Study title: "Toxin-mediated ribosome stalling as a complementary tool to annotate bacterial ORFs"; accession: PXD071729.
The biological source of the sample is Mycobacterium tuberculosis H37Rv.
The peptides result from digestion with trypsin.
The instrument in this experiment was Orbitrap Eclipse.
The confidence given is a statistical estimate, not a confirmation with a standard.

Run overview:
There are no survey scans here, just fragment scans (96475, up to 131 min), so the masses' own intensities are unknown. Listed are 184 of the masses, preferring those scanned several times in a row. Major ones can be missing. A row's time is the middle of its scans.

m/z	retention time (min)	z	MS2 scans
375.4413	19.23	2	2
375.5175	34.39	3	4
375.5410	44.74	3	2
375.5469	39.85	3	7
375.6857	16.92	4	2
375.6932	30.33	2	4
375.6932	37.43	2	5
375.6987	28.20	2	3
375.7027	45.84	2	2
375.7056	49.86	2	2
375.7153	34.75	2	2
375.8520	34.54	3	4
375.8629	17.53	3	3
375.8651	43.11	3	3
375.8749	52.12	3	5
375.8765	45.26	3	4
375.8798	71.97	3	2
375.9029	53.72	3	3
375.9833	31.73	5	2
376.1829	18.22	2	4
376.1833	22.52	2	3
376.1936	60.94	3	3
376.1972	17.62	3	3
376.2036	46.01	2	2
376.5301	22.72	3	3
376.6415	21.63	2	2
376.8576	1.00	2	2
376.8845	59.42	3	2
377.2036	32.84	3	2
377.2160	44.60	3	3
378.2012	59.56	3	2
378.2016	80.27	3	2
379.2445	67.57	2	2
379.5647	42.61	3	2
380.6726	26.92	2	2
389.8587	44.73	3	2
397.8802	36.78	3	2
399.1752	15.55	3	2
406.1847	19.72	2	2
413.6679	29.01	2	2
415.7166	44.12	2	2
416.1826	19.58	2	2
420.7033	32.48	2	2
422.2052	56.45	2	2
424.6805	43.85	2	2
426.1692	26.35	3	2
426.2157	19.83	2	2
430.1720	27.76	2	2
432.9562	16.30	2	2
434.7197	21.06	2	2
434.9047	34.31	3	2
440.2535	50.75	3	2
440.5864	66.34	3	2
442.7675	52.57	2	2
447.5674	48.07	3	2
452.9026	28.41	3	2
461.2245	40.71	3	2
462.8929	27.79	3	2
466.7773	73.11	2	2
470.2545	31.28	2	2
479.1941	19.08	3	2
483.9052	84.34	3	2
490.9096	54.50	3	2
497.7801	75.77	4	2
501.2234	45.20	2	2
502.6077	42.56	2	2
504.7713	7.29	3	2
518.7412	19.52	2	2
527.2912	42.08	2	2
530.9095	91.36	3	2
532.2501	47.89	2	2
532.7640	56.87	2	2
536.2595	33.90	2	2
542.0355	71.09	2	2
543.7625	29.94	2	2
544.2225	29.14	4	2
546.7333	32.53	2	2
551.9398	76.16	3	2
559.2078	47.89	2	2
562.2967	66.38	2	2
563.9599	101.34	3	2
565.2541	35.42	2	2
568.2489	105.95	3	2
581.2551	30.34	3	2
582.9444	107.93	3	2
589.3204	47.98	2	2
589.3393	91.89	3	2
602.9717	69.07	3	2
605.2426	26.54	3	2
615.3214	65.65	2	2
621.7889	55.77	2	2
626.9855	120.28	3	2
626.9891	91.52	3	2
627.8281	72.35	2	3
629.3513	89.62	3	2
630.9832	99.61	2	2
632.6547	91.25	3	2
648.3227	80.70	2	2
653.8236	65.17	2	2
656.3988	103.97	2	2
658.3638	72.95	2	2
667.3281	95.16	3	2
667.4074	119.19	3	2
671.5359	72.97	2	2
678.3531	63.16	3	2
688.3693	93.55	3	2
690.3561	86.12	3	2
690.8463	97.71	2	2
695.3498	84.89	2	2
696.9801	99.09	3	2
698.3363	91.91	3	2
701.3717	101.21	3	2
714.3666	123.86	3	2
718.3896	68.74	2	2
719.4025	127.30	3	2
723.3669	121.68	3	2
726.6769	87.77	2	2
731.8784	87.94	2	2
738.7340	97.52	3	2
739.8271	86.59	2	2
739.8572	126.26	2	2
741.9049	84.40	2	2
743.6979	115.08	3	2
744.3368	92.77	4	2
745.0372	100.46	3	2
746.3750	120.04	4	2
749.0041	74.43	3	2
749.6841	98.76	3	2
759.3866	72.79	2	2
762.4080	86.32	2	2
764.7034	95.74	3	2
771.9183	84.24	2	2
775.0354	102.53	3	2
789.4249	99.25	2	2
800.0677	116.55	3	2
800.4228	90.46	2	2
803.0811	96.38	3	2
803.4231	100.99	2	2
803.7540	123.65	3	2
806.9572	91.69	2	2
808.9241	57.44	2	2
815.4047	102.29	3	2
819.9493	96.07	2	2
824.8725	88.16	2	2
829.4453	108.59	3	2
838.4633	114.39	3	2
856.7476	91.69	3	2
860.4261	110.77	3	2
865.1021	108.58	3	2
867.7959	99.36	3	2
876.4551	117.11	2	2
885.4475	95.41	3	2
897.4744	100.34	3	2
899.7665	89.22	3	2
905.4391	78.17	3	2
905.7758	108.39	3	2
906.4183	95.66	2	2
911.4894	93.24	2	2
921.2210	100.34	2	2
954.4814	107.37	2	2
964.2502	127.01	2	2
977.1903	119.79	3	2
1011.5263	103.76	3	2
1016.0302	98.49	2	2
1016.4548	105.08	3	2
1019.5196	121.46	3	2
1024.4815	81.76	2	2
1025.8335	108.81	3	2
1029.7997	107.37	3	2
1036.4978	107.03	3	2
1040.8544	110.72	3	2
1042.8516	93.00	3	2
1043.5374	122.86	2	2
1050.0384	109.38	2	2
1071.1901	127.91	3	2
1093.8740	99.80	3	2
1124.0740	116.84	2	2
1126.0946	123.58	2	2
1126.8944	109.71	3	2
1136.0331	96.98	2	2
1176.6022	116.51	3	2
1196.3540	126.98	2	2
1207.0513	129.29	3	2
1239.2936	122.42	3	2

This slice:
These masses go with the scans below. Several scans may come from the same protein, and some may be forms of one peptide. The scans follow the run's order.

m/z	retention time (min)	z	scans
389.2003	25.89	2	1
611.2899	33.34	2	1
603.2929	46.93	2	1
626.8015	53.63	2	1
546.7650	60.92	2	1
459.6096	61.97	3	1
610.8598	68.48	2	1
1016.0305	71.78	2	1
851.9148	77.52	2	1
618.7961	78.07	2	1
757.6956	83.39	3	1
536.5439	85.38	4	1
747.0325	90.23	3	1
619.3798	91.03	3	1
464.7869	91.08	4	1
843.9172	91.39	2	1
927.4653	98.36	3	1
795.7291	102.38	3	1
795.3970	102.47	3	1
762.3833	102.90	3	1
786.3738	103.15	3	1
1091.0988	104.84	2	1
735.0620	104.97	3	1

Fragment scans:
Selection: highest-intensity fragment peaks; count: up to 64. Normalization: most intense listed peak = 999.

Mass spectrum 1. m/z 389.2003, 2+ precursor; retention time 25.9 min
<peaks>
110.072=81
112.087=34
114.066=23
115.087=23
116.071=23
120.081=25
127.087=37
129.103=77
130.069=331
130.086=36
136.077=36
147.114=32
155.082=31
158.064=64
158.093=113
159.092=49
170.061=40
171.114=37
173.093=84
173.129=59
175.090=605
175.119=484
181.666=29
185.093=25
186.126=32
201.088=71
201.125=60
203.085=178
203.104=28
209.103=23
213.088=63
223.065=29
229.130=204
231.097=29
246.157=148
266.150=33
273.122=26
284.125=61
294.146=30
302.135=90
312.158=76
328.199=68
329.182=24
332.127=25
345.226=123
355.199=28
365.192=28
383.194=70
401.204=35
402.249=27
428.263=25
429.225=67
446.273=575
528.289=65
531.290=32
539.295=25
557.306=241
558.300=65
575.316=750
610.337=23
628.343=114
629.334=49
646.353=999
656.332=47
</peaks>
Explained peaks:
| m/z | ion |
|---|---|
| 175.119 | y1 +R |
| 246.157 | y2 +A |
| 345.226 | y3 +V |
| 446.273 | y4 +T |
| 575.316 | y5 +E |
| 646.353 | y6 +A |
| 203.085 | b2 +MA |
| 332.127 | b3 +E |
| 158.093 | y1-NH3 |
| 229.130 | y2-NH3 |
| 328.199 | y3-NH3 |
| 428.263 | y4-H2O |
| 557.306 | y5-H2O |
| 628.343 | y6-H2O |
| 175.090 | a2 |
| 171.114 | internal-VA |
| 173.093 | internal-AE-CO |
| 173.129 | internal-TV-CO |
| 201.088 | internal-AE |
| 201.125 | internal-TV |
| 203.104 | internal-ET-CO |
| 213.088 | internal-ET-H2O |
| 231.097 | internal-ET |
| 284.125 | internal-AET-H2O |
| 302.135 | internal-AET |
| 401.204 | internal-AETV |
| 112.087 | Imm-R-NH3 |
Call: MAETVAR (confident)
Protein: GMP reductase (guaB1, P9WKI3)

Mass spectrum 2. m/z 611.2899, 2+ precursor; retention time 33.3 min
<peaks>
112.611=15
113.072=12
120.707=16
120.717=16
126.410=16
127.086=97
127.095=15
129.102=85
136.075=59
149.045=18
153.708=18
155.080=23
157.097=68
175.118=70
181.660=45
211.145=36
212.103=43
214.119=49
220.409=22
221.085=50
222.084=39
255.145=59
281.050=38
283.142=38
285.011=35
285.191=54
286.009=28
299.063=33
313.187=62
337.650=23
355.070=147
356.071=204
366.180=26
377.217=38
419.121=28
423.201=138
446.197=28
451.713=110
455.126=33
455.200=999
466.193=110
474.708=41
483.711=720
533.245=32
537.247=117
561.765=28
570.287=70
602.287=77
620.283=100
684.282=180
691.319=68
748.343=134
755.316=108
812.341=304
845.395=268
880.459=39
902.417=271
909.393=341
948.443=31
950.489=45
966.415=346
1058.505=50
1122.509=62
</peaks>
Explained peaks:
| m/z | ion |
|---|---|
| 175.118 | y1 +R |
| 377.217 | y3 +TT |
| 537.247 | y4 +C(+57.02) |
| 684.282 | y5 +M(+15.99) |
| 755.316 | y6 +A |
| 812.341 | y7 +G |
| 909.393 | y8 +P |
| 455.200 | y8 2+ |
| 966.415 | y9 +G |
| 483.711 | y9 2+ |
| 533.245 | y10 2+ +V |
| 1122.509 | y11 +G |
| 157.097 | b2 +VG |
| 313.187 | b4 +VG |
| 620.283 | y5-CH4SO |
| 691.319 | y6-CH4SO |
| 748.343 | y7-CH4SO |
| 845.395 | y8-CH4SO |
| 423.201 | y8-CH4SO 2+ |
| 446.197 | y8-H2O 2+ |
| 902.417 | y9-CH4SO |
| 451.713 | y9-CH4SO 2+ |
| 474.708 | y9-H2O 2+ |
| 1058.505 | y11-CH4SO |
| 129.102 | a2 |
| 285.191 | a4 |
| 602.287 | parent-H2O 2+ |
| 127.086 | internal-GP-CO |
| 155.080 | internal-GP |
| 212.103 | internal-GPG |
| 214.119 | internal-GVG |
| 283.142 | internal-GPGA |
Call: VGVGPGAM(+15.99)C(+57.02)TTR (confident)
Protein: GMP reductase (guaB1, P9WKI3)

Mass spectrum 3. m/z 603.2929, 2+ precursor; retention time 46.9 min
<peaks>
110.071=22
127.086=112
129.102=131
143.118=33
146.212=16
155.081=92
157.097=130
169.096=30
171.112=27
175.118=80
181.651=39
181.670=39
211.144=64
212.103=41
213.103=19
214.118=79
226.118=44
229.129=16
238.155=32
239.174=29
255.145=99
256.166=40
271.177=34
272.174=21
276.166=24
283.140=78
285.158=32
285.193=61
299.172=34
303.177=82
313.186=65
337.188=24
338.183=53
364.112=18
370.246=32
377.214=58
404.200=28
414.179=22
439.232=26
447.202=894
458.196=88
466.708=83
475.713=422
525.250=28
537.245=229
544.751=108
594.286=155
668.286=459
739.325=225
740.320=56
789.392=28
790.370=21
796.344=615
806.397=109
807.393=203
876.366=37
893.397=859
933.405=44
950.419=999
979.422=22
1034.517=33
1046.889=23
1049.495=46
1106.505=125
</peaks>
Compared with scan 2, this peptide measures about 15.99 Da lighter. Shared peaks include that scan's b2, b4, y1, y3 and y4. Moved by the same mass, divided by the ion's charge: scan 2's y5 to 668.286, y6 to 739.325, y7 to 796.344, y8 to 893.397, y8 2+ to 447.202.
Explained peaks:
| m/z | ion |
|---|---|
| 175.118 | y1 +R |
| 276.166 | y2 +T |
| 377.214 | y3 +T |
| 537.245 | y4 +C(+57.02) |
| 668.286 | y5 +M |
| 739.325 | y6 +A |
| 796.344 | y7 +G |
| 893.397 | y8 +P |
| 447.202 | y8 2+ |
| 950.419 | y9 +G |
| 475.713 | y9 2+ |
| 1049.495 | y10 +V |
| 525.250 | y10 2+ |
| 1106.505 | y11 +G |
| 157.097 | b2 +VG |
| 256.166 | b3 +V |
| 313.186 | b4 +G |
| 876.366 | y8-NH3 |
| 466.708 | y9-H2O 2+ |
| 544.751 | y11-H2O 2+ |
| 238.155 | b3-H2O |
| 129.102 | a2 |
| 285.193 | a4 |
| 594.286 | parent-H2O 2+ |
| 127.086 | internal-GP-CO |
| 155.081 | internal-GP |
| 212.103 | internal-GPG |
| 214.118 | internal-GVG |
| 226.118 | internal-PGA |
| 283.140 | internal-GPGA |
Call: VGVGPGAMC(+57.02)TTR (confident)
Protein: GMP reductase (guaB1, P9WKI3)

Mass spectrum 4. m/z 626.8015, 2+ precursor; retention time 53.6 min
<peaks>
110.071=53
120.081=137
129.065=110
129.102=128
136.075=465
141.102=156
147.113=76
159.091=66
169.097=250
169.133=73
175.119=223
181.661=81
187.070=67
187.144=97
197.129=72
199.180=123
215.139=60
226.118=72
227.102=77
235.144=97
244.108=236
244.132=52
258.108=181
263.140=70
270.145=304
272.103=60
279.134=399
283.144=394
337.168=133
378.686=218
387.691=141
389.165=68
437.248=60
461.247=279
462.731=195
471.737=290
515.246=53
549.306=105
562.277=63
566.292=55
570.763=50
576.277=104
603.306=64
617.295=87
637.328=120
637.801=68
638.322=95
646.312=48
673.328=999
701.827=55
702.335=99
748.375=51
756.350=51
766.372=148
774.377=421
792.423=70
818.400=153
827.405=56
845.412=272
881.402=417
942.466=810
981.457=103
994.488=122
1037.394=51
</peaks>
Explained peaks:
| m/z | ion |
|---|---|
| 175.119 | y1 +R |
| 461.247 | y5 |
| 576.277 | y6 +D |
| 673.328 | y7 +P |
| 337.168 | y7 2+ |
| 774.377 | y8 +T |
| 387.691 | y8 2+ |
| 845.412 | y9 +A |
| 942.466 | y10 +P |
| 471.737 | y10 2+ |
| 378.686 | y8-H2O 2+ |
| 827.405 | y9-H2O |
| 462.731 | y10-H2O 2+ |
| 283.144 | a2 |
| 129.065 | internal-AG |
| 141.102 | internal-PA-CO |
| 169.097 | internal-PA |
| 270.145 | internal-PAT |
| 120.081 | Imm-F |
| 136.075 | Imm-Y |
Call: YFPATPDSAAGR (confident)
Protein: Probable acyl-CoA thioesterase II TesB1 (tesB1, O06135)

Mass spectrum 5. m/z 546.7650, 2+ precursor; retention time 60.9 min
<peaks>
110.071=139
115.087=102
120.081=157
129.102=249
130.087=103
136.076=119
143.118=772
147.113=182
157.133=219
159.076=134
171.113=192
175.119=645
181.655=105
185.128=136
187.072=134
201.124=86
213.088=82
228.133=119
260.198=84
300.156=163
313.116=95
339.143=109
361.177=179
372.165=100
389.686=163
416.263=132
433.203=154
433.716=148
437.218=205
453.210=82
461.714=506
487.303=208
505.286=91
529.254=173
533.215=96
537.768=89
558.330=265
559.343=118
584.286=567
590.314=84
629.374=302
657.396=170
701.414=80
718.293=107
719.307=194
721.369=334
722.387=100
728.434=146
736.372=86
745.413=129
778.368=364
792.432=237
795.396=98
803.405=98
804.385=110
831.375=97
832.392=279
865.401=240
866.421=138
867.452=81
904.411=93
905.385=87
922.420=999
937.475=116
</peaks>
Explained peaks:
| m/z | ion |
|---|---|
| 175.119 | y1 +R |
| 437.218 | y3 +FD |
| 584.286 | y4 +F |
| 361.177 | y5 2+ +H |
| 778.368 | y6 +G |
| 389.686 | y6 2+ |
| 865.401 | y7 +S |
| 433.203 | y7 2+ |
| 922.420 | y8 +G |
| 461.714 | y8 2+ |
| 171.113 | b2 +GL |
| 228.133 | b3 +G |
| 904.411 | y8-H2O |
| 905.385 | y8-NH3 |
| 143.118 | a2 |
| 537.768 | parent-H2O 2+ |
| 339.143 | internal-GSGH |
| 110.071 | Imm-H |
| 120.081 | Imm-F |
Call: GLGSGHFFDR (confident)
Protein: Probable acyl-CoA thioesterase II TesB1 (tesB1, O06135)

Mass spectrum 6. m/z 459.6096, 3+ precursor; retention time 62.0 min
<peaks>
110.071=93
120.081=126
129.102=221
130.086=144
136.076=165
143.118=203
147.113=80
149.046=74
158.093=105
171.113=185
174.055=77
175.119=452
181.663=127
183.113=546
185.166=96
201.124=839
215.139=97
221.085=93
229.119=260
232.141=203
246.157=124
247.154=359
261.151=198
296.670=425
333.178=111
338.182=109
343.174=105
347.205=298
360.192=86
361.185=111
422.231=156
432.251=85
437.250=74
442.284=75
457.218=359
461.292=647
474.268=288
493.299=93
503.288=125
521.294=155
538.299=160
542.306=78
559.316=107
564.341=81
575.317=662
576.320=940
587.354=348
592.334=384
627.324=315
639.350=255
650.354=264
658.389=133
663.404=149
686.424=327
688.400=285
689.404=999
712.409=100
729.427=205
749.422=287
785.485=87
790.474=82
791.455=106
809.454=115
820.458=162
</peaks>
Explained peaks:
| m/z | ion |
|---|---|
| 175.119 | y1 +R |
| 232.141 | y2 +G |
| 361.185 | y3 +E |
| 474.268 | y4 +L |
| 587.354 | y5 +I |
| 686.424 | y6 +V |
| 785.485 | y7 +V |
| 422.231 | b4 |
| 521.294 | b5 +V |
| 261.151 | b5 2+ |
| 592.334 | b6 +A |
| 296.670 | b6 2+ |
| 790.474 | b8 +VV |
| 158.093 | y1-NH3 |
| 343.174 | y3-H2O |
| 503.288 | b5-H2O |
| 564.341 | b11-H2O 2+ |
| 493.299 | a5 |
| 110.071 | Imm-H |
Call: RAHGVAVVILEGR (confident)
Protein: GMP reductase (guaB1, P9WKI3)

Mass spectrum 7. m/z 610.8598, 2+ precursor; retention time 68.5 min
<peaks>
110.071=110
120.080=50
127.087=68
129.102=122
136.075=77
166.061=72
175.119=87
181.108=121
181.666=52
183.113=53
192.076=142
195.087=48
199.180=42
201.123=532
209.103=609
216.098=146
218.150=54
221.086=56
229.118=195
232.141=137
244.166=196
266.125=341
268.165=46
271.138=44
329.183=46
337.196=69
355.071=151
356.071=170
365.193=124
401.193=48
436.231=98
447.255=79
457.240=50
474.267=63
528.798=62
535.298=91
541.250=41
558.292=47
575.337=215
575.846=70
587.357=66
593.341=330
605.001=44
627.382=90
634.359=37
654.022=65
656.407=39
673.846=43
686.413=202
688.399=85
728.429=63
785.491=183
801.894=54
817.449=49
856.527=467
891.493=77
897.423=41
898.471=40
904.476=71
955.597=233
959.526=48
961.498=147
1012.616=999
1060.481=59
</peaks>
Relative to scan 6, the neutral mass is about 156.10 Da lighter. Shared peaks include scan 6's y1, y2, y4, y5, y6 and y7. Moved by the same mass: scan 6's b4 to 266.125 (b3 here), b5 to 365.193 (b4 here), b6 to 436.231 (b5 here).
Explained peaks:
| m/z | ion |
|---|---|
| 175.119 | y1 +R |
| 232.141 | y2 +G |
| 474.267 | y4 +LE |
| 587.357 | y5 +I |
| 686.413 | y6 +V |
| 785.491 | y7 +V |
| 856.527 | y8 +A |
| 955.597 | y9 +V |
| 1012.616 | y10 +G |
| 575.337 | y11 2+ +H |
| 209.103 | b2 +AH |
| 266.125 | b3 +G |
| 365.193 | b4 +V |
| 436.231 | b5 +A |
| 535.298 | b6 +V |
| 457.240 | y4-NH3 |
| 181.108 | a2 |
| 337.196 | a4 |
| 195.087 | internal-HG |
| 110.071 | Imm-H |
Call: AHGVAVVILEGR (confident)
Protein: GMP reductase (guaB1, P9WKI3)

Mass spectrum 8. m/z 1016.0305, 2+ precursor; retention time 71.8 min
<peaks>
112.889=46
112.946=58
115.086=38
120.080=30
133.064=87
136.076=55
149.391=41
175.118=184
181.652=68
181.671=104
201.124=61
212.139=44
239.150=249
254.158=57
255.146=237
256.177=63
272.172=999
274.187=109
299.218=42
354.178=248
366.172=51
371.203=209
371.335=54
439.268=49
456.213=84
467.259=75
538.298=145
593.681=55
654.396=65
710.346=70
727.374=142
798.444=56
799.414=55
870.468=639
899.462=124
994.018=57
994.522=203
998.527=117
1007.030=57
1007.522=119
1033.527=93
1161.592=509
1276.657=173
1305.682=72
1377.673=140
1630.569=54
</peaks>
Explained peaks:
| m/z | ion |
|---|---|
| 175.118 | y1 +R |
| 272.172 | y2 +P |
| 727.374 | y7 |
| 899.462 | y9 +TA |
| 998.527 | y10 +V |
| 1161.592 | y11 +Y |
| 1377.673 | y13 +TD |
| 256.177 | b2 +VR |
| 371.203 | b3 +D |
| 654.396 | b6 +IAV |
| 870.468 | b8 +TD |
| 1033.527 | b9 +Y |
| 255.146 | y2-NH3 |
| 710.346 | y7-NH3 |
| 239.150 | b2-NH3 |
| 354.178 | b3-NH3 |
| 467.259 | b4-NH3 |
| 538.298 | b5-NH3 |
| 1007.030 | parent-H2O 2+ |
| 1007.522 | parent-NH3 2+ |
| 201.124 | internal-VT |
| 136.076 | Imm-Y |
Call: VRDIAVTDYVTAPAGTEPR (confident)
Protein: GMP reductase (guaB1, P9WKI3)

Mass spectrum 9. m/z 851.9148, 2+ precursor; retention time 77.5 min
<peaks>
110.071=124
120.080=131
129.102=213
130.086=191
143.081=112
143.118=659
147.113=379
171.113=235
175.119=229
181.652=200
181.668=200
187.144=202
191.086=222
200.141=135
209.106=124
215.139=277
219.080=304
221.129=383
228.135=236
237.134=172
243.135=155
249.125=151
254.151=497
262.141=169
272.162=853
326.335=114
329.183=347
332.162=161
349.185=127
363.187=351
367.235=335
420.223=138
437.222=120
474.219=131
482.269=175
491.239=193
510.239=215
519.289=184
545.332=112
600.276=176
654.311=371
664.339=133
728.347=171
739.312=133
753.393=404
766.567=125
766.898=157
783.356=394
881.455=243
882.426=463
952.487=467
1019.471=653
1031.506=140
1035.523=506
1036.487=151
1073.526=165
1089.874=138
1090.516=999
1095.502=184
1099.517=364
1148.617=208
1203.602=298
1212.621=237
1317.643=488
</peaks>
Explained peaks:
| m/z | ion |
|---|---|
| 175.119 | y1 +R |
| 349.185 | y3 +SS |
| 420.223 | y4 +A |
| 519.289 | y5 +V |
| 753.393 | y7 +SF |
| 881.455 | y8 +Q |
| 952.487 | y9 +A |
| 1099.517 | y10 +M(+15.99) |
| 1212.621 | y11 +L |
| 249.125 | b2 +TF |
| 332.162 | y3-NH3 |
| 1035.523 | y10-CH4SO |
| 1148.617 | y11-CH4SO |
| 1019.471 | b10-H2O |
| 221.129 | a2 |
| 120.080 | Imm-F |
Call: TFGGQLM(+15.99)AQSFVASSR (confident)
Protein: Probable acyl-CoA thioesterase II TesB1 (tesB1, O06135)
Probably mixed in: GITINIAHVEYQTDK (2+), giving y1 147.113, b2 171.113, y2 262.141, b3 272.162, y3 363.187, y5 654.311, y6 783.356, y7 882.426, y9 1090.516, y10 1203.602, y11 1317.643

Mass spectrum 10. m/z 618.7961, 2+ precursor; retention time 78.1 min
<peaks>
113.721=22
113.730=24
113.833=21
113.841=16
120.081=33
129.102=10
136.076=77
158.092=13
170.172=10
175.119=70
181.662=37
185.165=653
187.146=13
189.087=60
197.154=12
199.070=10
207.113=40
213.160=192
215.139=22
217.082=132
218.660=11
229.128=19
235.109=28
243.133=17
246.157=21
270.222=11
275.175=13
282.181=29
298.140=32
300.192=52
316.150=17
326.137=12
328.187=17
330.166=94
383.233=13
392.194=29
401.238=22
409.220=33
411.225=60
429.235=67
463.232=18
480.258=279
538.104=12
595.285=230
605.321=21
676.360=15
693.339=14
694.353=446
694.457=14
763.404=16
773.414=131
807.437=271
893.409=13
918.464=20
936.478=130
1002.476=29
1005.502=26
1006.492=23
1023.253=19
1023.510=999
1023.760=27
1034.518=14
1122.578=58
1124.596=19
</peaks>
Explained peaks:
| m/z | ion |
|---|---|
| 175.119 | y1 +R |
| 605.321 | y4 +WIM |
| 676.360 | y5 +A |
| 773.414 | y6 +P |
| 1002.476 | y8 +ND |
| 235.109 | b2 +YA |
| 158.092 | y1-NH3 |
| 330.166 | y5-NH3 2+ |
| 207.113 | a2 |
| 136.076 | Imm-Y |
Call: YANDPAWIMR (probable)
Protein: Probable acyl-CoA thioesterase II TesB1 (tesB1, O06135)
Probably mixed in: LVSEIVDAYAR (2+), giving b2 213.160, y2 246.157, b3 300.192, y3 409.220, b4 429.235, y4 480.258, y5 595.285, y6 694.353, y7 807.437, y8 936.478, y9 1023.510, y10 1122.578

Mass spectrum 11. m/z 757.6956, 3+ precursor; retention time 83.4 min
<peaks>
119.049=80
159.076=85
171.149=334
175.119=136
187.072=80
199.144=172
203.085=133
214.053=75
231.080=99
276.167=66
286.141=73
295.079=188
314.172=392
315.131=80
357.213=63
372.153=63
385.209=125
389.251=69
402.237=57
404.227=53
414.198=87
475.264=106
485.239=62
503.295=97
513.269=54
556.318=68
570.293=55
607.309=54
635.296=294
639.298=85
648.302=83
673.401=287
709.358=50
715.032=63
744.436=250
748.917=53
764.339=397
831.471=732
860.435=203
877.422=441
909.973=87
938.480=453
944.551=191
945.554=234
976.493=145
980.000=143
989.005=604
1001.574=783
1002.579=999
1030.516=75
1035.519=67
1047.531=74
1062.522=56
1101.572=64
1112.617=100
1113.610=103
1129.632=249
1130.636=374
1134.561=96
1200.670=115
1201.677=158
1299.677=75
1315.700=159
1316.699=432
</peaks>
Explained peaks:
| m/z | ion |
|---|---|
| 175.119 | y1 +R |
| 404.227 | y4 +SAA |
| 475.264 | y5 +A |
| 635.296 | y6 +C(+57.02) |
| 764.339 | y7 +E |
| 877.422 | y8 +L |
| 976.493 | y9 +V |
| 1047.531 | y10 +A |
| 1134.561 | y11 +S |
| 860.435 | y16 2+ |
| 909.973 | y17 2+ +V |
| 938.480 | y18 2+ +G |
| 989.005 | y19 2+ +T |
| 1062.522 | y20 2+ +M(+15.99) |
| 295.079 | b2 +M(+15.99)M(+15.99) |
| 648.302 | b12 2+ |
| 980.000 | y19-H2O 2+ |
| 231.080 | b2-CH4SO |
| 639.298 | b12-H2O 2+ |
Call: M(+15.99)M(+15.99)TGVGRPQFSAVLEC(+57.02)ASAAR (confident)
Protein: GMP reductase (guaB1, P9WKI3)
Probably mixed in: VVDAQGLSAGLNLTR (2+), giving b2 199.144, y2 276.167, b3 314.172, b4 385.209, y3 389.251, y4 503.295, b5 513.269, b6 570.293, y6 673.401, y7 744.436, y8 831.471, y9 944.551, y10 1001.574, y11 1129.632, y12 1200.670, y13 1315.700

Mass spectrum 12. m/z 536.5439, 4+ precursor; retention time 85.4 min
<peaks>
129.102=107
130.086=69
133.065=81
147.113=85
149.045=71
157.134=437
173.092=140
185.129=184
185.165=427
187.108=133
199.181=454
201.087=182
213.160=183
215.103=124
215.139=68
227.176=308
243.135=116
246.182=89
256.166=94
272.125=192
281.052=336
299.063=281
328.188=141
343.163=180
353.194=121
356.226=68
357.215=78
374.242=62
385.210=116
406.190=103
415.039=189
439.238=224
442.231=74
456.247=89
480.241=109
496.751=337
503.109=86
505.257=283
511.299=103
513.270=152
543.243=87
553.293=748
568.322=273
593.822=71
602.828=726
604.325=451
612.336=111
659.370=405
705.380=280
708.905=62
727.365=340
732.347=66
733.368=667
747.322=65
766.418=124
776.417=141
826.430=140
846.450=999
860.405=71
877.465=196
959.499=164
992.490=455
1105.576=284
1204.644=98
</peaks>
Explained peaks:
| m/z | ion |
|---|---|
| 147.113 | y1 +K |
| 246.182 | y2 +V |
| 374.242 | y3 +Q |
| 511.299 | y4 +H |
| 568.322 | y5 +G |
| 705.380 | y6 +H |
| 353.194 | y6 2+ |
| 776.417 | y7 +A |
| 877.465 | y8 +T |
| 439.238 | y8 2+ |
| 992.490 | y9 +D |
| 496.751 | y9 2+ |
| 1105.576 | y10 +I |
| 553.293 | y10 2+ |
| 1204.644 | y11 +V |
| 602.828 | y11 2+ |
| 659.370 | y12 2+ +L |
| 708.905 | y13 2+ +V |
| 766.418 | y14 2+ +D |
| 185.129 | b2 +AL |
| 256.166 | b3 +A |
| 385.210 | b4 +E |
| 456.247 | b5 +A |
| 513.270 | b6 +G |
| 612.336 | b7 +V |
| 727.365 | b8 +D |
| 826.430 | b9 +V |
| 129.102 | y1-H2O |
| 130.086 | y1-NH3 |
| 357.215 | y3-NH3 |
| 593.822 | y11-H2O 2+ |
| 157.134 | a2 |
| 173.092 | internal-TA |
| 185.165 | internal-VL-CO |
| 187.108 | internal-VD-CO |
| 201.087 | internal-AE |
| 213.160 | internal-VL |
| 215.103 | internal-VD |
| 272.125 | internal-AEA |
| 328.188 | internal-DVL |
| 343.163 | internal-AGVD |
Call: ALAEAGVDVLVIDTAHGHQVK (confident)
Protein: GMP reductase (guaB1, P9WKI3)
Probably mixed in: LLLEVVC(+57.02)AR (2+), giving b2 227.176, y3 406.190, y4 505.257, y5 604.325, y6 733.368, y7 846.450

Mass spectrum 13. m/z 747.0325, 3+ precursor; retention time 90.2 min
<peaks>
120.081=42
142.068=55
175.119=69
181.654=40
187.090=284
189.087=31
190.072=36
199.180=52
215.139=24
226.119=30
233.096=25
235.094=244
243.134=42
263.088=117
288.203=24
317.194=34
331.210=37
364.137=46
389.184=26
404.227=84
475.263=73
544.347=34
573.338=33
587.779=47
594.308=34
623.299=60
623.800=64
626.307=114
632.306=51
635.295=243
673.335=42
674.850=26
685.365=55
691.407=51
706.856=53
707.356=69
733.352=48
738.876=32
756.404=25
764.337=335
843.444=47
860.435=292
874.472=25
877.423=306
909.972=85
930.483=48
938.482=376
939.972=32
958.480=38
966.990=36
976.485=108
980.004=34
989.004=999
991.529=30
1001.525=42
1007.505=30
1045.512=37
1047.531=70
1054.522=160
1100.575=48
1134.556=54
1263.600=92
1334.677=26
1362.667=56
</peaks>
Relative to scan 11, this peptide measures about 31.99 Da lighter. Shared peaks include scan 11's y8, y9, y10, y11, y16 2+, y17 2+, y18 2+ and y19 2+. Shifted by that mass, divided by the ion's charge: that scan's b2 to 263.088, b12 2+ to 632.306.
Explained peaks:
| m/z | ion |
|---|---|
| 175.119 | y1 +R |
| 317.194 | y3 +AA |
| 404.227 | y4 +S |
| 475.263 | y5 +A |
| 635.295 | y6 +C(+57.02) |
| 764.337 | y7 +E |
| 877.423 | y8 +L |
| 976.485 | y9 +V |
| 1047.531 | y10 +A |
| 1134.556 | y11 +S |
| 860.435 | y16 2+ |
| 909.972 | y17 2+ +V |
| 938.482 | y18 2+ +G |
| 989.004 | y19 2+ +T |
| 1054.522 | y20 2+ +M |
| 263.088 | b2 +MM |
| 364.137 | b3 +T |
| 733.352 | b7 |
| 1263.600 | b12 |
| 632.306 | b12 2+ |
| 1362.667 | b13 +V |
| 958.480 | y9-H2O |
| 980.004 | y19-H2O 2+ |
| 1045.512 | y20-H2O 2+ |
| 587.779 | b11-H2O 2+ |
| 623.299 | b12-H2O 2+ |
| 235.094 | a2 |
| 1334.677 | a13 |
| 215.139 | internal-LE-CO |
| 226.119 | internal-PQ |
| 233.096 | internal-MT |
| 243.134 | internal-LE |
| 389.184 | internal-MTGV |
| 120.081 | Imm-F |
| 623.800 | b12-H2O 2+ isotope |
Call: MMTGVGRPQFSAVLEC(+57.02)ASAAR (confident)
Protein: GMP reductase (guaB1, P9WKI3)

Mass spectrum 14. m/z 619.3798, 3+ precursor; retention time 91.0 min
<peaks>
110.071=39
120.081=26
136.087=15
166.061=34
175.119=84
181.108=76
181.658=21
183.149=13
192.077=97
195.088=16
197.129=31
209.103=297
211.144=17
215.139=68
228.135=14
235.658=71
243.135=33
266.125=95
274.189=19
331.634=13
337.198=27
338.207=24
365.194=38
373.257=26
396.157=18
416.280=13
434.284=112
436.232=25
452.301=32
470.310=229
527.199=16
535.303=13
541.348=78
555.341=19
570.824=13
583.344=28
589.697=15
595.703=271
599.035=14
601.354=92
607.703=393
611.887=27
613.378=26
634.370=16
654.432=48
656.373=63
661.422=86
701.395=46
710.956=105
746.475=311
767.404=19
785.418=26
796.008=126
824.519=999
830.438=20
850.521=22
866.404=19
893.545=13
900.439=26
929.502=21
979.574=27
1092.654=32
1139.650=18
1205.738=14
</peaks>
Compared with scan 7, the neutral mass is about 635.41 Da heavier. Shared peaks include that scan's b2, b3, b4, b5, b6 and y1.
Explained peaks:
| m/z | ion |
|---|---|
| 175.119 | y1 +R |
| 274.189 | y2 +V |
| 654.432 | y6 |
| 434.284 | y8 2+ +GR |
| 555.341 | y10 2+ +LE |
| 611.887 | y11 2+ +I |
| 661.422 | y12 2+ +V |
| 710.956 | y13 2+ +V |
| 746.475 | y14 2+ +A |
| 796.008 | y15 2+ +V |
| 824.519 | y16 2+ +G |
| 595.703 | y17 3+ +H |
| 209.103 | b2 +AH |
| 266.125 | b3 +G |
| 365.194 | b4 +V |
| 436.232 | b5 +A |
| 535.303 | b6 +V |
| 634.370 | b7 +V |
| 850.521 | y8-NH3 |
| 979.574 | y9-NH3 |
| 1092.654 | y10-NH3 |
| 1205.738 | y11-NH3 |
| 181.108 | a2 |
| 337.198 | a4 |
| 613.378 | parent-H2O 3+ |
| 183.149 | internal-PI-CO |
| 195.088 | internal-HG |
| 211.144 | internal-PI |
| 215.139 | internal-LE-CO |
| 228.135 | internal-GVA |
| 243.135 | internal-LE |
| 110.071 | Imm-H |
Call: AHGVAVVILEGRPIGLVR (confident)
Protein: GMP reductase (guaB1, P9WKI3)

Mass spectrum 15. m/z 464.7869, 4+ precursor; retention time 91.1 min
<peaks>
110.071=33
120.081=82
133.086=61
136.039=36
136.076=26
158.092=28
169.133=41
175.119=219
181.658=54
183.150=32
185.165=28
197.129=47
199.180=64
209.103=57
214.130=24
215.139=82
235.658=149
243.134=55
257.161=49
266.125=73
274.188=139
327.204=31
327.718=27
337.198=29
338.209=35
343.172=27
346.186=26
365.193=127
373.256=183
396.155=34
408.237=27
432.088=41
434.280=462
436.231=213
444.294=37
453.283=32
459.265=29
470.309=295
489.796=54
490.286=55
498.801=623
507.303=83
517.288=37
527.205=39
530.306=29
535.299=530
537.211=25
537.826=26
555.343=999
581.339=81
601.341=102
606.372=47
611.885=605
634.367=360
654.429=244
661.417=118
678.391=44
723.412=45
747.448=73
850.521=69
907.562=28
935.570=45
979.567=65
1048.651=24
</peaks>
The same neutral mass as scan 14, at another charge and at about the same time. Shared peaks include scan 14's b7, y1, y2, y6, y8 2+, y10 2+, y11 2+ and y12 2+.
Explained peaks:
| m/z | ion |
|---|---|
| 175.119 | y1 +R |
| 274.188 | y2 +V |
| 444.294 | y4 +GL |
| 654.429 | y6 +PI |
| 327.718 | y6 2+ |
| 434.280 | y8 2+ +GR |
| 498.801 | y9 2+ +E |
| 555.343 | y10 2+ +L |
| 611.885 | y11 2+ +I |
| 661.417 | y12 2+ +V |
| 209.103 | b2 +AH |
| 266.125 | b3 +G |
| 365.193 | b4 +V |
| 436.231 | b5 +A |
| 535.299 | b6 +V |
| 634.367 | b7 +V |
| 747.448 | b8 +I |
| 158.092 | y1-NH3 |
| 257.161 | y2-NH3 |
| 850.521 | y8-NH3 |
| 979.567 | y9-NH3 |
| 489.796 | y9-H2O 2+ |
| 490.286 | y9-NH3 2+ |
| 517.288 | b6-H2O |
| 337.198 | a4 |
| 408.237 | a5 |
| 507.303 | a6 |
| 606.372 | a7 |
| 214.130 | internal-GR |
| 215.139 | internal-LE-CO |
| 243.134 | internal-LE |
| 327.204 | internal-GVAV |
| 343.172 | internal-EGR |
| 110.071 | Imm-H |
Call: AHGVAVVILEGRPIGLVR (confident)
Protein: GMP reductase (guaB1, P9WKI3)

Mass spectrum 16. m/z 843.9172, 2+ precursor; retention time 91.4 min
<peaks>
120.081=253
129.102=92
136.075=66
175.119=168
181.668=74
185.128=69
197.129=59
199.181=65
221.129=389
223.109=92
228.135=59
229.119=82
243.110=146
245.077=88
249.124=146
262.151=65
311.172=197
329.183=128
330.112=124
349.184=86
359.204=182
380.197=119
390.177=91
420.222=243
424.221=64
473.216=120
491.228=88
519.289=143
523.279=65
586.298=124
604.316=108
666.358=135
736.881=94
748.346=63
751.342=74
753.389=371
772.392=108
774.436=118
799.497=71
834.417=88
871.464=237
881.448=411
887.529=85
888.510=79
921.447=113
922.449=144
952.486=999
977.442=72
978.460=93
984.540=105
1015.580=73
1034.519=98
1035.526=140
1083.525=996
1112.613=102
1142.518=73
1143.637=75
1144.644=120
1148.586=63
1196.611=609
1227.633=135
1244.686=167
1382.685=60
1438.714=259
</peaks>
Compared with scan 9, the neutral mass is about 16.00 Da lighter. Recurring here: that scan's b2, y1, y3, y4, y5, y7, y8 and y9. Shifted by that mass: scan 9's y10 to 1083.525, y11 to 1196.611.
Explained peaks:
| m/z | ion |
|---|---|
| 175.119 | y1 +R |
| 262.151 | y2 +S |
| 349.184 | y3 +S |
| 420.222 | y4 +A |
| 519.289 | y5 +V |
| 666.358 | y6 +F |
| 753.389 | y7 +S |
| 881.448 | y8 +Q |
| 952.486 | y9 +A |
| 1083.525 | y10 +M |
| 1196.611 | y11 +L |
| 1438.714 | y14 +GGQ |
| 249.124 | b2 +TF |
| 491.228 | b5 +GGQ |
| 604.316 | b6 +L |
| 473.216 | b5-H2O |
| 586.298 | b6-H2O |
| 221.129 | a2 |
| 243.110 | internal-GGQ |
| 390.177 | internal-FGGQ |
| 120.081 | Imm-F |
Call: TFGGQLMAQSFVASSR (confident)
Protein: Probable acyl-CoA thioesterase II TesB1 (tesB1, O06135)
Probably mixed in: EAM(+15.99)LDQIVNDALPSR (2+), giving y3 359.204, y7 772.392, y8 871.464, y10 1112.613, y11 1227.633

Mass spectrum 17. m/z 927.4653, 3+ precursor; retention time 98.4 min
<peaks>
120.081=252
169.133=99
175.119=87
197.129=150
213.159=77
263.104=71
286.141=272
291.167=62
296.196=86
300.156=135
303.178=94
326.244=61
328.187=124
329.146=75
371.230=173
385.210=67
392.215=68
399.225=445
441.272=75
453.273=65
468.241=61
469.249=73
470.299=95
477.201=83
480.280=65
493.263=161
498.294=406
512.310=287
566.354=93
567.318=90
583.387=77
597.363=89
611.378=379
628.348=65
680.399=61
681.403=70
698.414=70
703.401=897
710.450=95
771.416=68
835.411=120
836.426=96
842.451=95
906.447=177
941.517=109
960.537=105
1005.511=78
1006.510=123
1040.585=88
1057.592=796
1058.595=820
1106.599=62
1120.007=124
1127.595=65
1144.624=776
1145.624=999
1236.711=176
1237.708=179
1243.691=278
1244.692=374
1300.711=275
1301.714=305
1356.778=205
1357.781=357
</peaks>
Explained peaks:
| m/z | ion |
|---|---|
| 175.119 | y1 +R |
| 303.178 | y3 +AG |
| 835.411 | y8 |
| 906.447 | y9 +A |
| 1005.511 | y10 +V |
| 1300.711 | y13 +PVV |
| 263.104 | b2 +FD |
| 477.201 | b4 +VD |
| 771.416 | y8-CH4SO |
| 842.451 | y9-CH4SO |
| 941.517 | y10-CH4SO |
| 1040.585 | y11-CH4SO |
| 1236.711 | y13-CH4SO |
| 120.081 | Imm-F |
| 1237.708 | y13-CH4SO isotope |
| 1301.714 | y13 isotope |
Call: FDVDLSTADGSGTTIPVVVANM(+15.99)TAVAGR (probable)
Protein: GMP reductase (guaB1, P9WKI3)

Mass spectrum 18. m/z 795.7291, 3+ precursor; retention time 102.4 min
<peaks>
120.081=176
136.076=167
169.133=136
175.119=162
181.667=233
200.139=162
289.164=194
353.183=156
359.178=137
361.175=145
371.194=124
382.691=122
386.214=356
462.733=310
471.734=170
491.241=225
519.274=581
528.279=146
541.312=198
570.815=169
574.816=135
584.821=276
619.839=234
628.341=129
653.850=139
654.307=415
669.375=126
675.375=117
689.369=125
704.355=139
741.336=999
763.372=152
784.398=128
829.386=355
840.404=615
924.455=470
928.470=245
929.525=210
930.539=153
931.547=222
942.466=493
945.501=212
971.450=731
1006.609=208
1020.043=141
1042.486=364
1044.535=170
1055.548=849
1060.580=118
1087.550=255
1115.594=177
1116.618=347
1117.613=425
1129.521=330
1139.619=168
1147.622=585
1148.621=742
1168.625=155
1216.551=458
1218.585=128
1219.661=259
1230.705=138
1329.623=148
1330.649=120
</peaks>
Explained peaks:
| m/z | ion |
|---|---|
| 175.119 | y1 +R |
| 289.164 | y3 +GG |
| 491.241 | y5 +MA |
| 654.307 | y6 +Y |
| 741.336 | y7 +S |
| 840.404 | y8 +V |
| 971.450 | y9 +M |
| 1042.486 | y10 +A |
| 1129.521 | y11 +S |
| 1216.551 | y12 +S |
| 1329.623 | y13 +L |
| 541.312 | b5 |
| 669.375 | b6 +Q |
| 784.398 | b7 +D |
| 942.466 | b9 +GT |
| 471.734 | b9 2+ |
| 1055.548 | b10 +L |
| 528.279 | b10 2+ |
| 1168.625 | b11 +L |
| 584.821 | b11 2+ |
| 628.341 | b12 2+ +S |
| 763.372 | y15-H2O 2+ |
| 120.081 | b2-NH3 2+ |
| 924.455 | b9-H2O |
| 462.733 | b9-H2O 2+ |
| 519.274 | b10-H2O 2+ |
| 136.076 | Imm-Y |
Call: RVDAVQDGTLLSSAMVSYMAGGR as its M+1 isotope (confident)
Protein: Probable acyl-CoA thioesterase II TesB1 (tesB1, O06135)

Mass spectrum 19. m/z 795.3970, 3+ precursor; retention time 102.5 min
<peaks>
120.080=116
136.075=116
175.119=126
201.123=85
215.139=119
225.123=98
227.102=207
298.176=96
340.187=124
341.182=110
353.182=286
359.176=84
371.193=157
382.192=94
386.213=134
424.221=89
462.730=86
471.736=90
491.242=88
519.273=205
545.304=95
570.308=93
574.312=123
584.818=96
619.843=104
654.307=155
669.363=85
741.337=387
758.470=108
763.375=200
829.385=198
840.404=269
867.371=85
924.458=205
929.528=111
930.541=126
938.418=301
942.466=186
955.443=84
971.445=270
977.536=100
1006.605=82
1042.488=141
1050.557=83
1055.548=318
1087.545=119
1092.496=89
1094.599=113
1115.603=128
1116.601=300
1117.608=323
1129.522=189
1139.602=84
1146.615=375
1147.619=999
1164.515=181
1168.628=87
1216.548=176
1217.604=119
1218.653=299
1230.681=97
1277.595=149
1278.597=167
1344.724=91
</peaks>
Explained peaks:
| m/z | ion |
|---|---|
| 175.119 | y1 +R |
| 491.242 | y5 |
| 654.307 | y6 +Y |
| 741.337 | y7 +S |
| 840.404 | y8 +V |
| 971.445 | y9 +M |
| 1042.488 | y10 +A |
| 1129.522 | y11 +S |
| 1216.548 | y12 +S |
| 669.363 | b6 |
| 942.466 | b9 +DGT |
| 471.736 | b9 2+ |
| 1055.548 | b10 +L |
| 1168.628 | b11 +L |
| 584.818 | b11 2+ |
| 763.375 | y15-H2O 2+ |
| 120.080 | b2-NH3 2+ |
| 924.458 | b9-H2O |
| 462.730 | b9-H2O 2+ |
| 519.273 | b10-H2O 2+ |
| 136.075 | Imm-Y |
Call: RVDAVQDGTLLSSAMVSYMAGGR (confident)
Protein: Probable acyl-CoA thioesterase II TesB1 (tesB1, O06135)

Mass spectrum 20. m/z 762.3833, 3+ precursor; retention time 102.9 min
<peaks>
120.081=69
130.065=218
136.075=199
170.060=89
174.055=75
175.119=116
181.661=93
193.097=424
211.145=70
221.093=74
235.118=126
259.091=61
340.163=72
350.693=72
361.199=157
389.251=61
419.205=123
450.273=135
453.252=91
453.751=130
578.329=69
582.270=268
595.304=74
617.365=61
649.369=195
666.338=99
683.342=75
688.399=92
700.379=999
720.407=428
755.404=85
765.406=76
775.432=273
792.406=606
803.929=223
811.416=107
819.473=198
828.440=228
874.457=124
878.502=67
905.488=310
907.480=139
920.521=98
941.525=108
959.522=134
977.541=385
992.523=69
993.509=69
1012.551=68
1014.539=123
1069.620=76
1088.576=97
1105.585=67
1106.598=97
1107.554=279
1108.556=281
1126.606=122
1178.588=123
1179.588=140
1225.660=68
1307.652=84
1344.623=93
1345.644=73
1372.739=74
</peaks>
Explained peaks:
| m/z | ion |
|---|---|
| 175.119 | y1 +R |
| 361.199 | y2 +W |
| 700.379 | y5 +PIE |
| 350.693 | y5 2+ |
| 828.440 | y6 +Q |
| 941.525 | y7 +L |
| 1012.551 | y8 +A |
| 1126.606 | y9 +N |
| 1225.660 | y10 +V |
| 1372.739 | y11 +F |
| 755.404 | y12 2+ +H |
| 803.929 | y13 2+ +P |
| 221.093 | b2 +GY |
| 1344.623 | b12 |
| 811.416 | y6-NH3 |
| 193.097 | a2 |
| 595.304 | internal-PHFVN |
| 666.338 | internal-PHFVNA |
| 120.081 | Imm-F |
| 136.075 | Imm-Y |
Call: GYEETVPHFVNALQPIEWR (confident)
Protein: Probable acyl-CoA thioesterase II TesB1 (tesB1, O06135)
Probably mixed in: RFDYPLLSDAQGTVAAQFGVK (3+), giving b3 419.205, y4 450.273, y5 578.329, b4 582.270, y6 649.369, y7 720.407, b6 792.406, y8 819.473, b7 905.488, y9 920.521, y10 977.541, b8 992.523, b9 1107.554, b10 1178.588

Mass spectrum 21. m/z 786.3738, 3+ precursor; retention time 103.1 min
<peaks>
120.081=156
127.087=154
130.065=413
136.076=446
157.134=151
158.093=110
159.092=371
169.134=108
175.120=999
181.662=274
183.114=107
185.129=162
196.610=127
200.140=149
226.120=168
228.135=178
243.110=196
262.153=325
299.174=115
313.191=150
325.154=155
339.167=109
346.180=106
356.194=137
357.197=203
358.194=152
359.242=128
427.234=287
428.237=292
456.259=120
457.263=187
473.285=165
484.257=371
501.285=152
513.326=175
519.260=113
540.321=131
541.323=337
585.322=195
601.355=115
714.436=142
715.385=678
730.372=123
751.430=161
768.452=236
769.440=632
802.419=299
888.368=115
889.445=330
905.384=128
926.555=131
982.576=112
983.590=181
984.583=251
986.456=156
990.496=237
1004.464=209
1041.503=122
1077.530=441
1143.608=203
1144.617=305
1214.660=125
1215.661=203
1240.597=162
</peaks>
Explained peaks:
| m/z | ion |
|---|---|
| 175.120 | y1 +R |
| 262.153 | y2 +S |
| 519.260 | y5 +AAD |
| 715.385 | y7 +PV |
| 358.194 | y7 2+ |
| 802.419 | y8 +S |
| 889.445 | y9 +S |
| 990.496 | y10 +T |
| 1077.530 | y11 +S |
| 1240.597 | y12 +Y |
| 228.135 | b2 +QV |
| 905.384 | b7 |
| 1004.464 | b8 +V |
| 158.093 | y1-NH3 |
| 325.154 | b3-NH3 |
| 888.368 | b7-NH3 |
| 986.456 | b8-H2O |
| 200.140 | a2 |
| 120.081 | Imm-F |
| 136.076 | Imm-Y |
| 159.092 | Imm-W |
Call: QVNFDDWVLYSTSSPVAADSR (confident)
Protein: Probable acyl-CoA thioesterase II TesB1 (tesB1, O06135)

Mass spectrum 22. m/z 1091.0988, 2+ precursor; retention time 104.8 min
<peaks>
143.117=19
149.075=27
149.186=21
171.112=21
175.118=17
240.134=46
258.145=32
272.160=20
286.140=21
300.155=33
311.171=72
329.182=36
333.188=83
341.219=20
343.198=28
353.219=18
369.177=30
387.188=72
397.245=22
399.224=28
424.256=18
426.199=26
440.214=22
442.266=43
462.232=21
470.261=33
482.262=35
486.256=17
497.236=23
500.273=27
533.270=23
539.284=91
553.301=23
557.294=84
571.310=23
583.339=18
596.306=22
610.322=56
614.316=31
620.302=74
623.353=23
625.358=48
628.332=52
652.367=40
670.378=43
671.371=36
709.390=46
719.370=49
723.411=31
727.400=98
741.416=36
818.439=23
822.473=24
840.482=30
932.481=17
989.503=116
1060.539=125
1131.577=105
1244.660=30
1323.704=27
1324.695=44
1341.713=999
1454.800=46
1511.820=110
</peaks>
Explained peaks:
| m/z | ion |
|---|---|
| 175.118 | y1 +R |
| 333.188 | y3 +GT |
| 462.232 | y4 +E |
| 533.270 | y5 +A |
| 620.302 | y6 +S |
| 719.370 | y7 +V |
| 818.439 | y8 +V |
| 932.481 | y9 +N |
| 989.503 | y10 +G |
| 1060.539 | y11 +A |
| 1131.577 | y12 +A |
| 1244.660 | y13 +L |
| 1341.713 | y14 +P |
| 1454.800 | y15 +L |
| 1511.820 | y16 +G |
| 171.112 | b2 +AV |
| 258.145 | b3 +S |
| 329.182 | b4 +A |
| 442.266 | b5 +L |
| 557.294 | b6 +D |
| 670.378 | b7 +L |
| 727.400 | b8 +G |
| 840.482 | b9 +L |
| 614.316 | y13-NH3 2+ |
| 1323.704 | y14-H2O |
| 1324.695 | y14-NH3 |
| 240.134 | b3-H2O |
| 311.171 | b4-H2O |
| 424.256 | b5-H2O |
| 539.284 | b6-H2O |
| 652.367 | b7-H2O |
| 709.390 | b8-H2O |
| 822.473 | b9-H2O |
| 143.117 | a2 |
| 272.160 | internal-SAL |
| 286.140 | internal-DLG |
| 300.155 | internal-ALD |
| 353.219 | internal-PLAA |
| 387.188 | internal-SALD |
| 399.224 | internal-LDLG |
Call: AVSALDLGLPLAAGNVVSAEGTR (confident)
Protein: GMP reductase (guaB1, P9WKI3)

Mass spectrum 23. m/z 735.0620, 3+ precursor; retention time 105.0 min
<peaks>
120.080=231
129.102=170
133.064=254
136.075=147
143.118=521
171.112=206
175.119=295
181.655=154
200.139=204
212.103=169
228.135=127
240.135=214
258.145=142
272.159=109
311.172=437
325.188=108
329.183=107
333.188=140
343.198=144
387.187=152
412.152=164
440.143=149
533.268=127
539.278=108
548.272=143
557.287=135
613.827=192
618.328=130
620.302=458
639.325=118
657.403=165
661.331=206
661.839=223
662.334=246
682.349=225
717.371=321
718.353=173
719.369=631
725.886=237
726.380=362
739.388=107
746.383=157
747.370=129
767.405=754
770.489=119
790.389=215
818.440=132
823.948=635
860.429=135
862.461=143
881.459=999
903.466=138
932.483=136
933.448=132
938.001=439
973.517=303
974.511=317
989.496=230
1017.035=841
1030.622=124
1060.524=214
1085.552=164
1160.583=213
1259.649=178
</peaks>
Explained peaks: nothing assigned
Call: unassigned

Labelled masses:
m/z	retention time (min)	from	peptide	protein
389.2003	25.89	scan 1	MAETVAR	guaB1
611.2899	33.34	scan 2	VGVGPGAM(+15.99)C(+57.02)TTR	guaB1
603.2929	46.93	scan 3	VGVGPGAMC(+57.02)TTR	guaB1
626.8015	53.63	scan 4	YFPATPDSAAGR	tesB1
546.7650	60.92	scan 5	GLGSGHFFDR	tesB1
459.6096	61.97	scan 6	RAHGVAVVILEGR	guaB1
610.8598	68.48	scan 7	AHGVAVVILEGR	guaB1
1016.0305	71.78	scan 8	VRDIAVTDYVTAPAGTEPR	guaB1
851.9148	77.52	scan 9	TFGGQLM(+15.99)AQSFVASSR	tesB1
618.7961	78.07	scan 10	YANDPAWIMR	tesB1
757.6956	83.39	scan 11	M(+15.99)M(+15.99)TGVGRPQFSAVLEC(+57.02)ASAAR	guaB1
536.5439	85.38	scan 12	ALAEAGVDVLVIDTAHGHQVK	guaB1
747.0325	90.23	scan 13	MMTGVGRPQFSAVLEC(+57.02)ASAAR	guaB1
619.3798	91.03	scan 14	AHGVAVVILEGRPIGLVR	guaB1
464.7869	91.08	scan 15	AHGVAVVILEGRPIGLVR	guaB1
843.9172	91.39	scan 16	TFGGQLMAQSFVASSR	tesB1
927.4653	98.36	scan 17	FDVDLSTADGSGTTIPVVVANM(+15.99)TAVAGR	guaB1
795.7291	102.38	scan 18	RVDAVQDGTLLSSAMVSYMAGGR as its M+1 isotope	tesB1
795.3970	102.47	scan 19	RVDAVQDGTLLSSAMVSYMAGGR	tesB1
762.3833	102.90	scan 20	GYEETVPHFVNALQPIEWR	tesB1
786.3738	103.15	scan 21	QVNFDDWVLYSTSSPVAADSR	tesB1
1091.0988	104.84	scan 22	AVSALDLGLPLAAGNVVSAEGTR	guaB1
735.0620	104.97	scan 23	unassigned	-

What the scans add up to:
- Scans 1, 2, 3, 6, 7, 8, 11, 12, 13, 14, 15, 17 and 22: 10 peptides of GMP reductase (guaB1, P9WKI3). These scans cover residues 32-59, 61-67, 119-137, 150-168, 234-254, 261-283 and 295-327 of its 479 residues.
- Scans 4, 5, 9, 10, 16, 18, 19, 20 and 21: 7 peptides of Probable acyl-CoA thioesterase II TesB1 (tesB1, O06135). These scans cover residues 39-54, 97-119, 145-173, 242-272 and 288-299 of its 300 residues.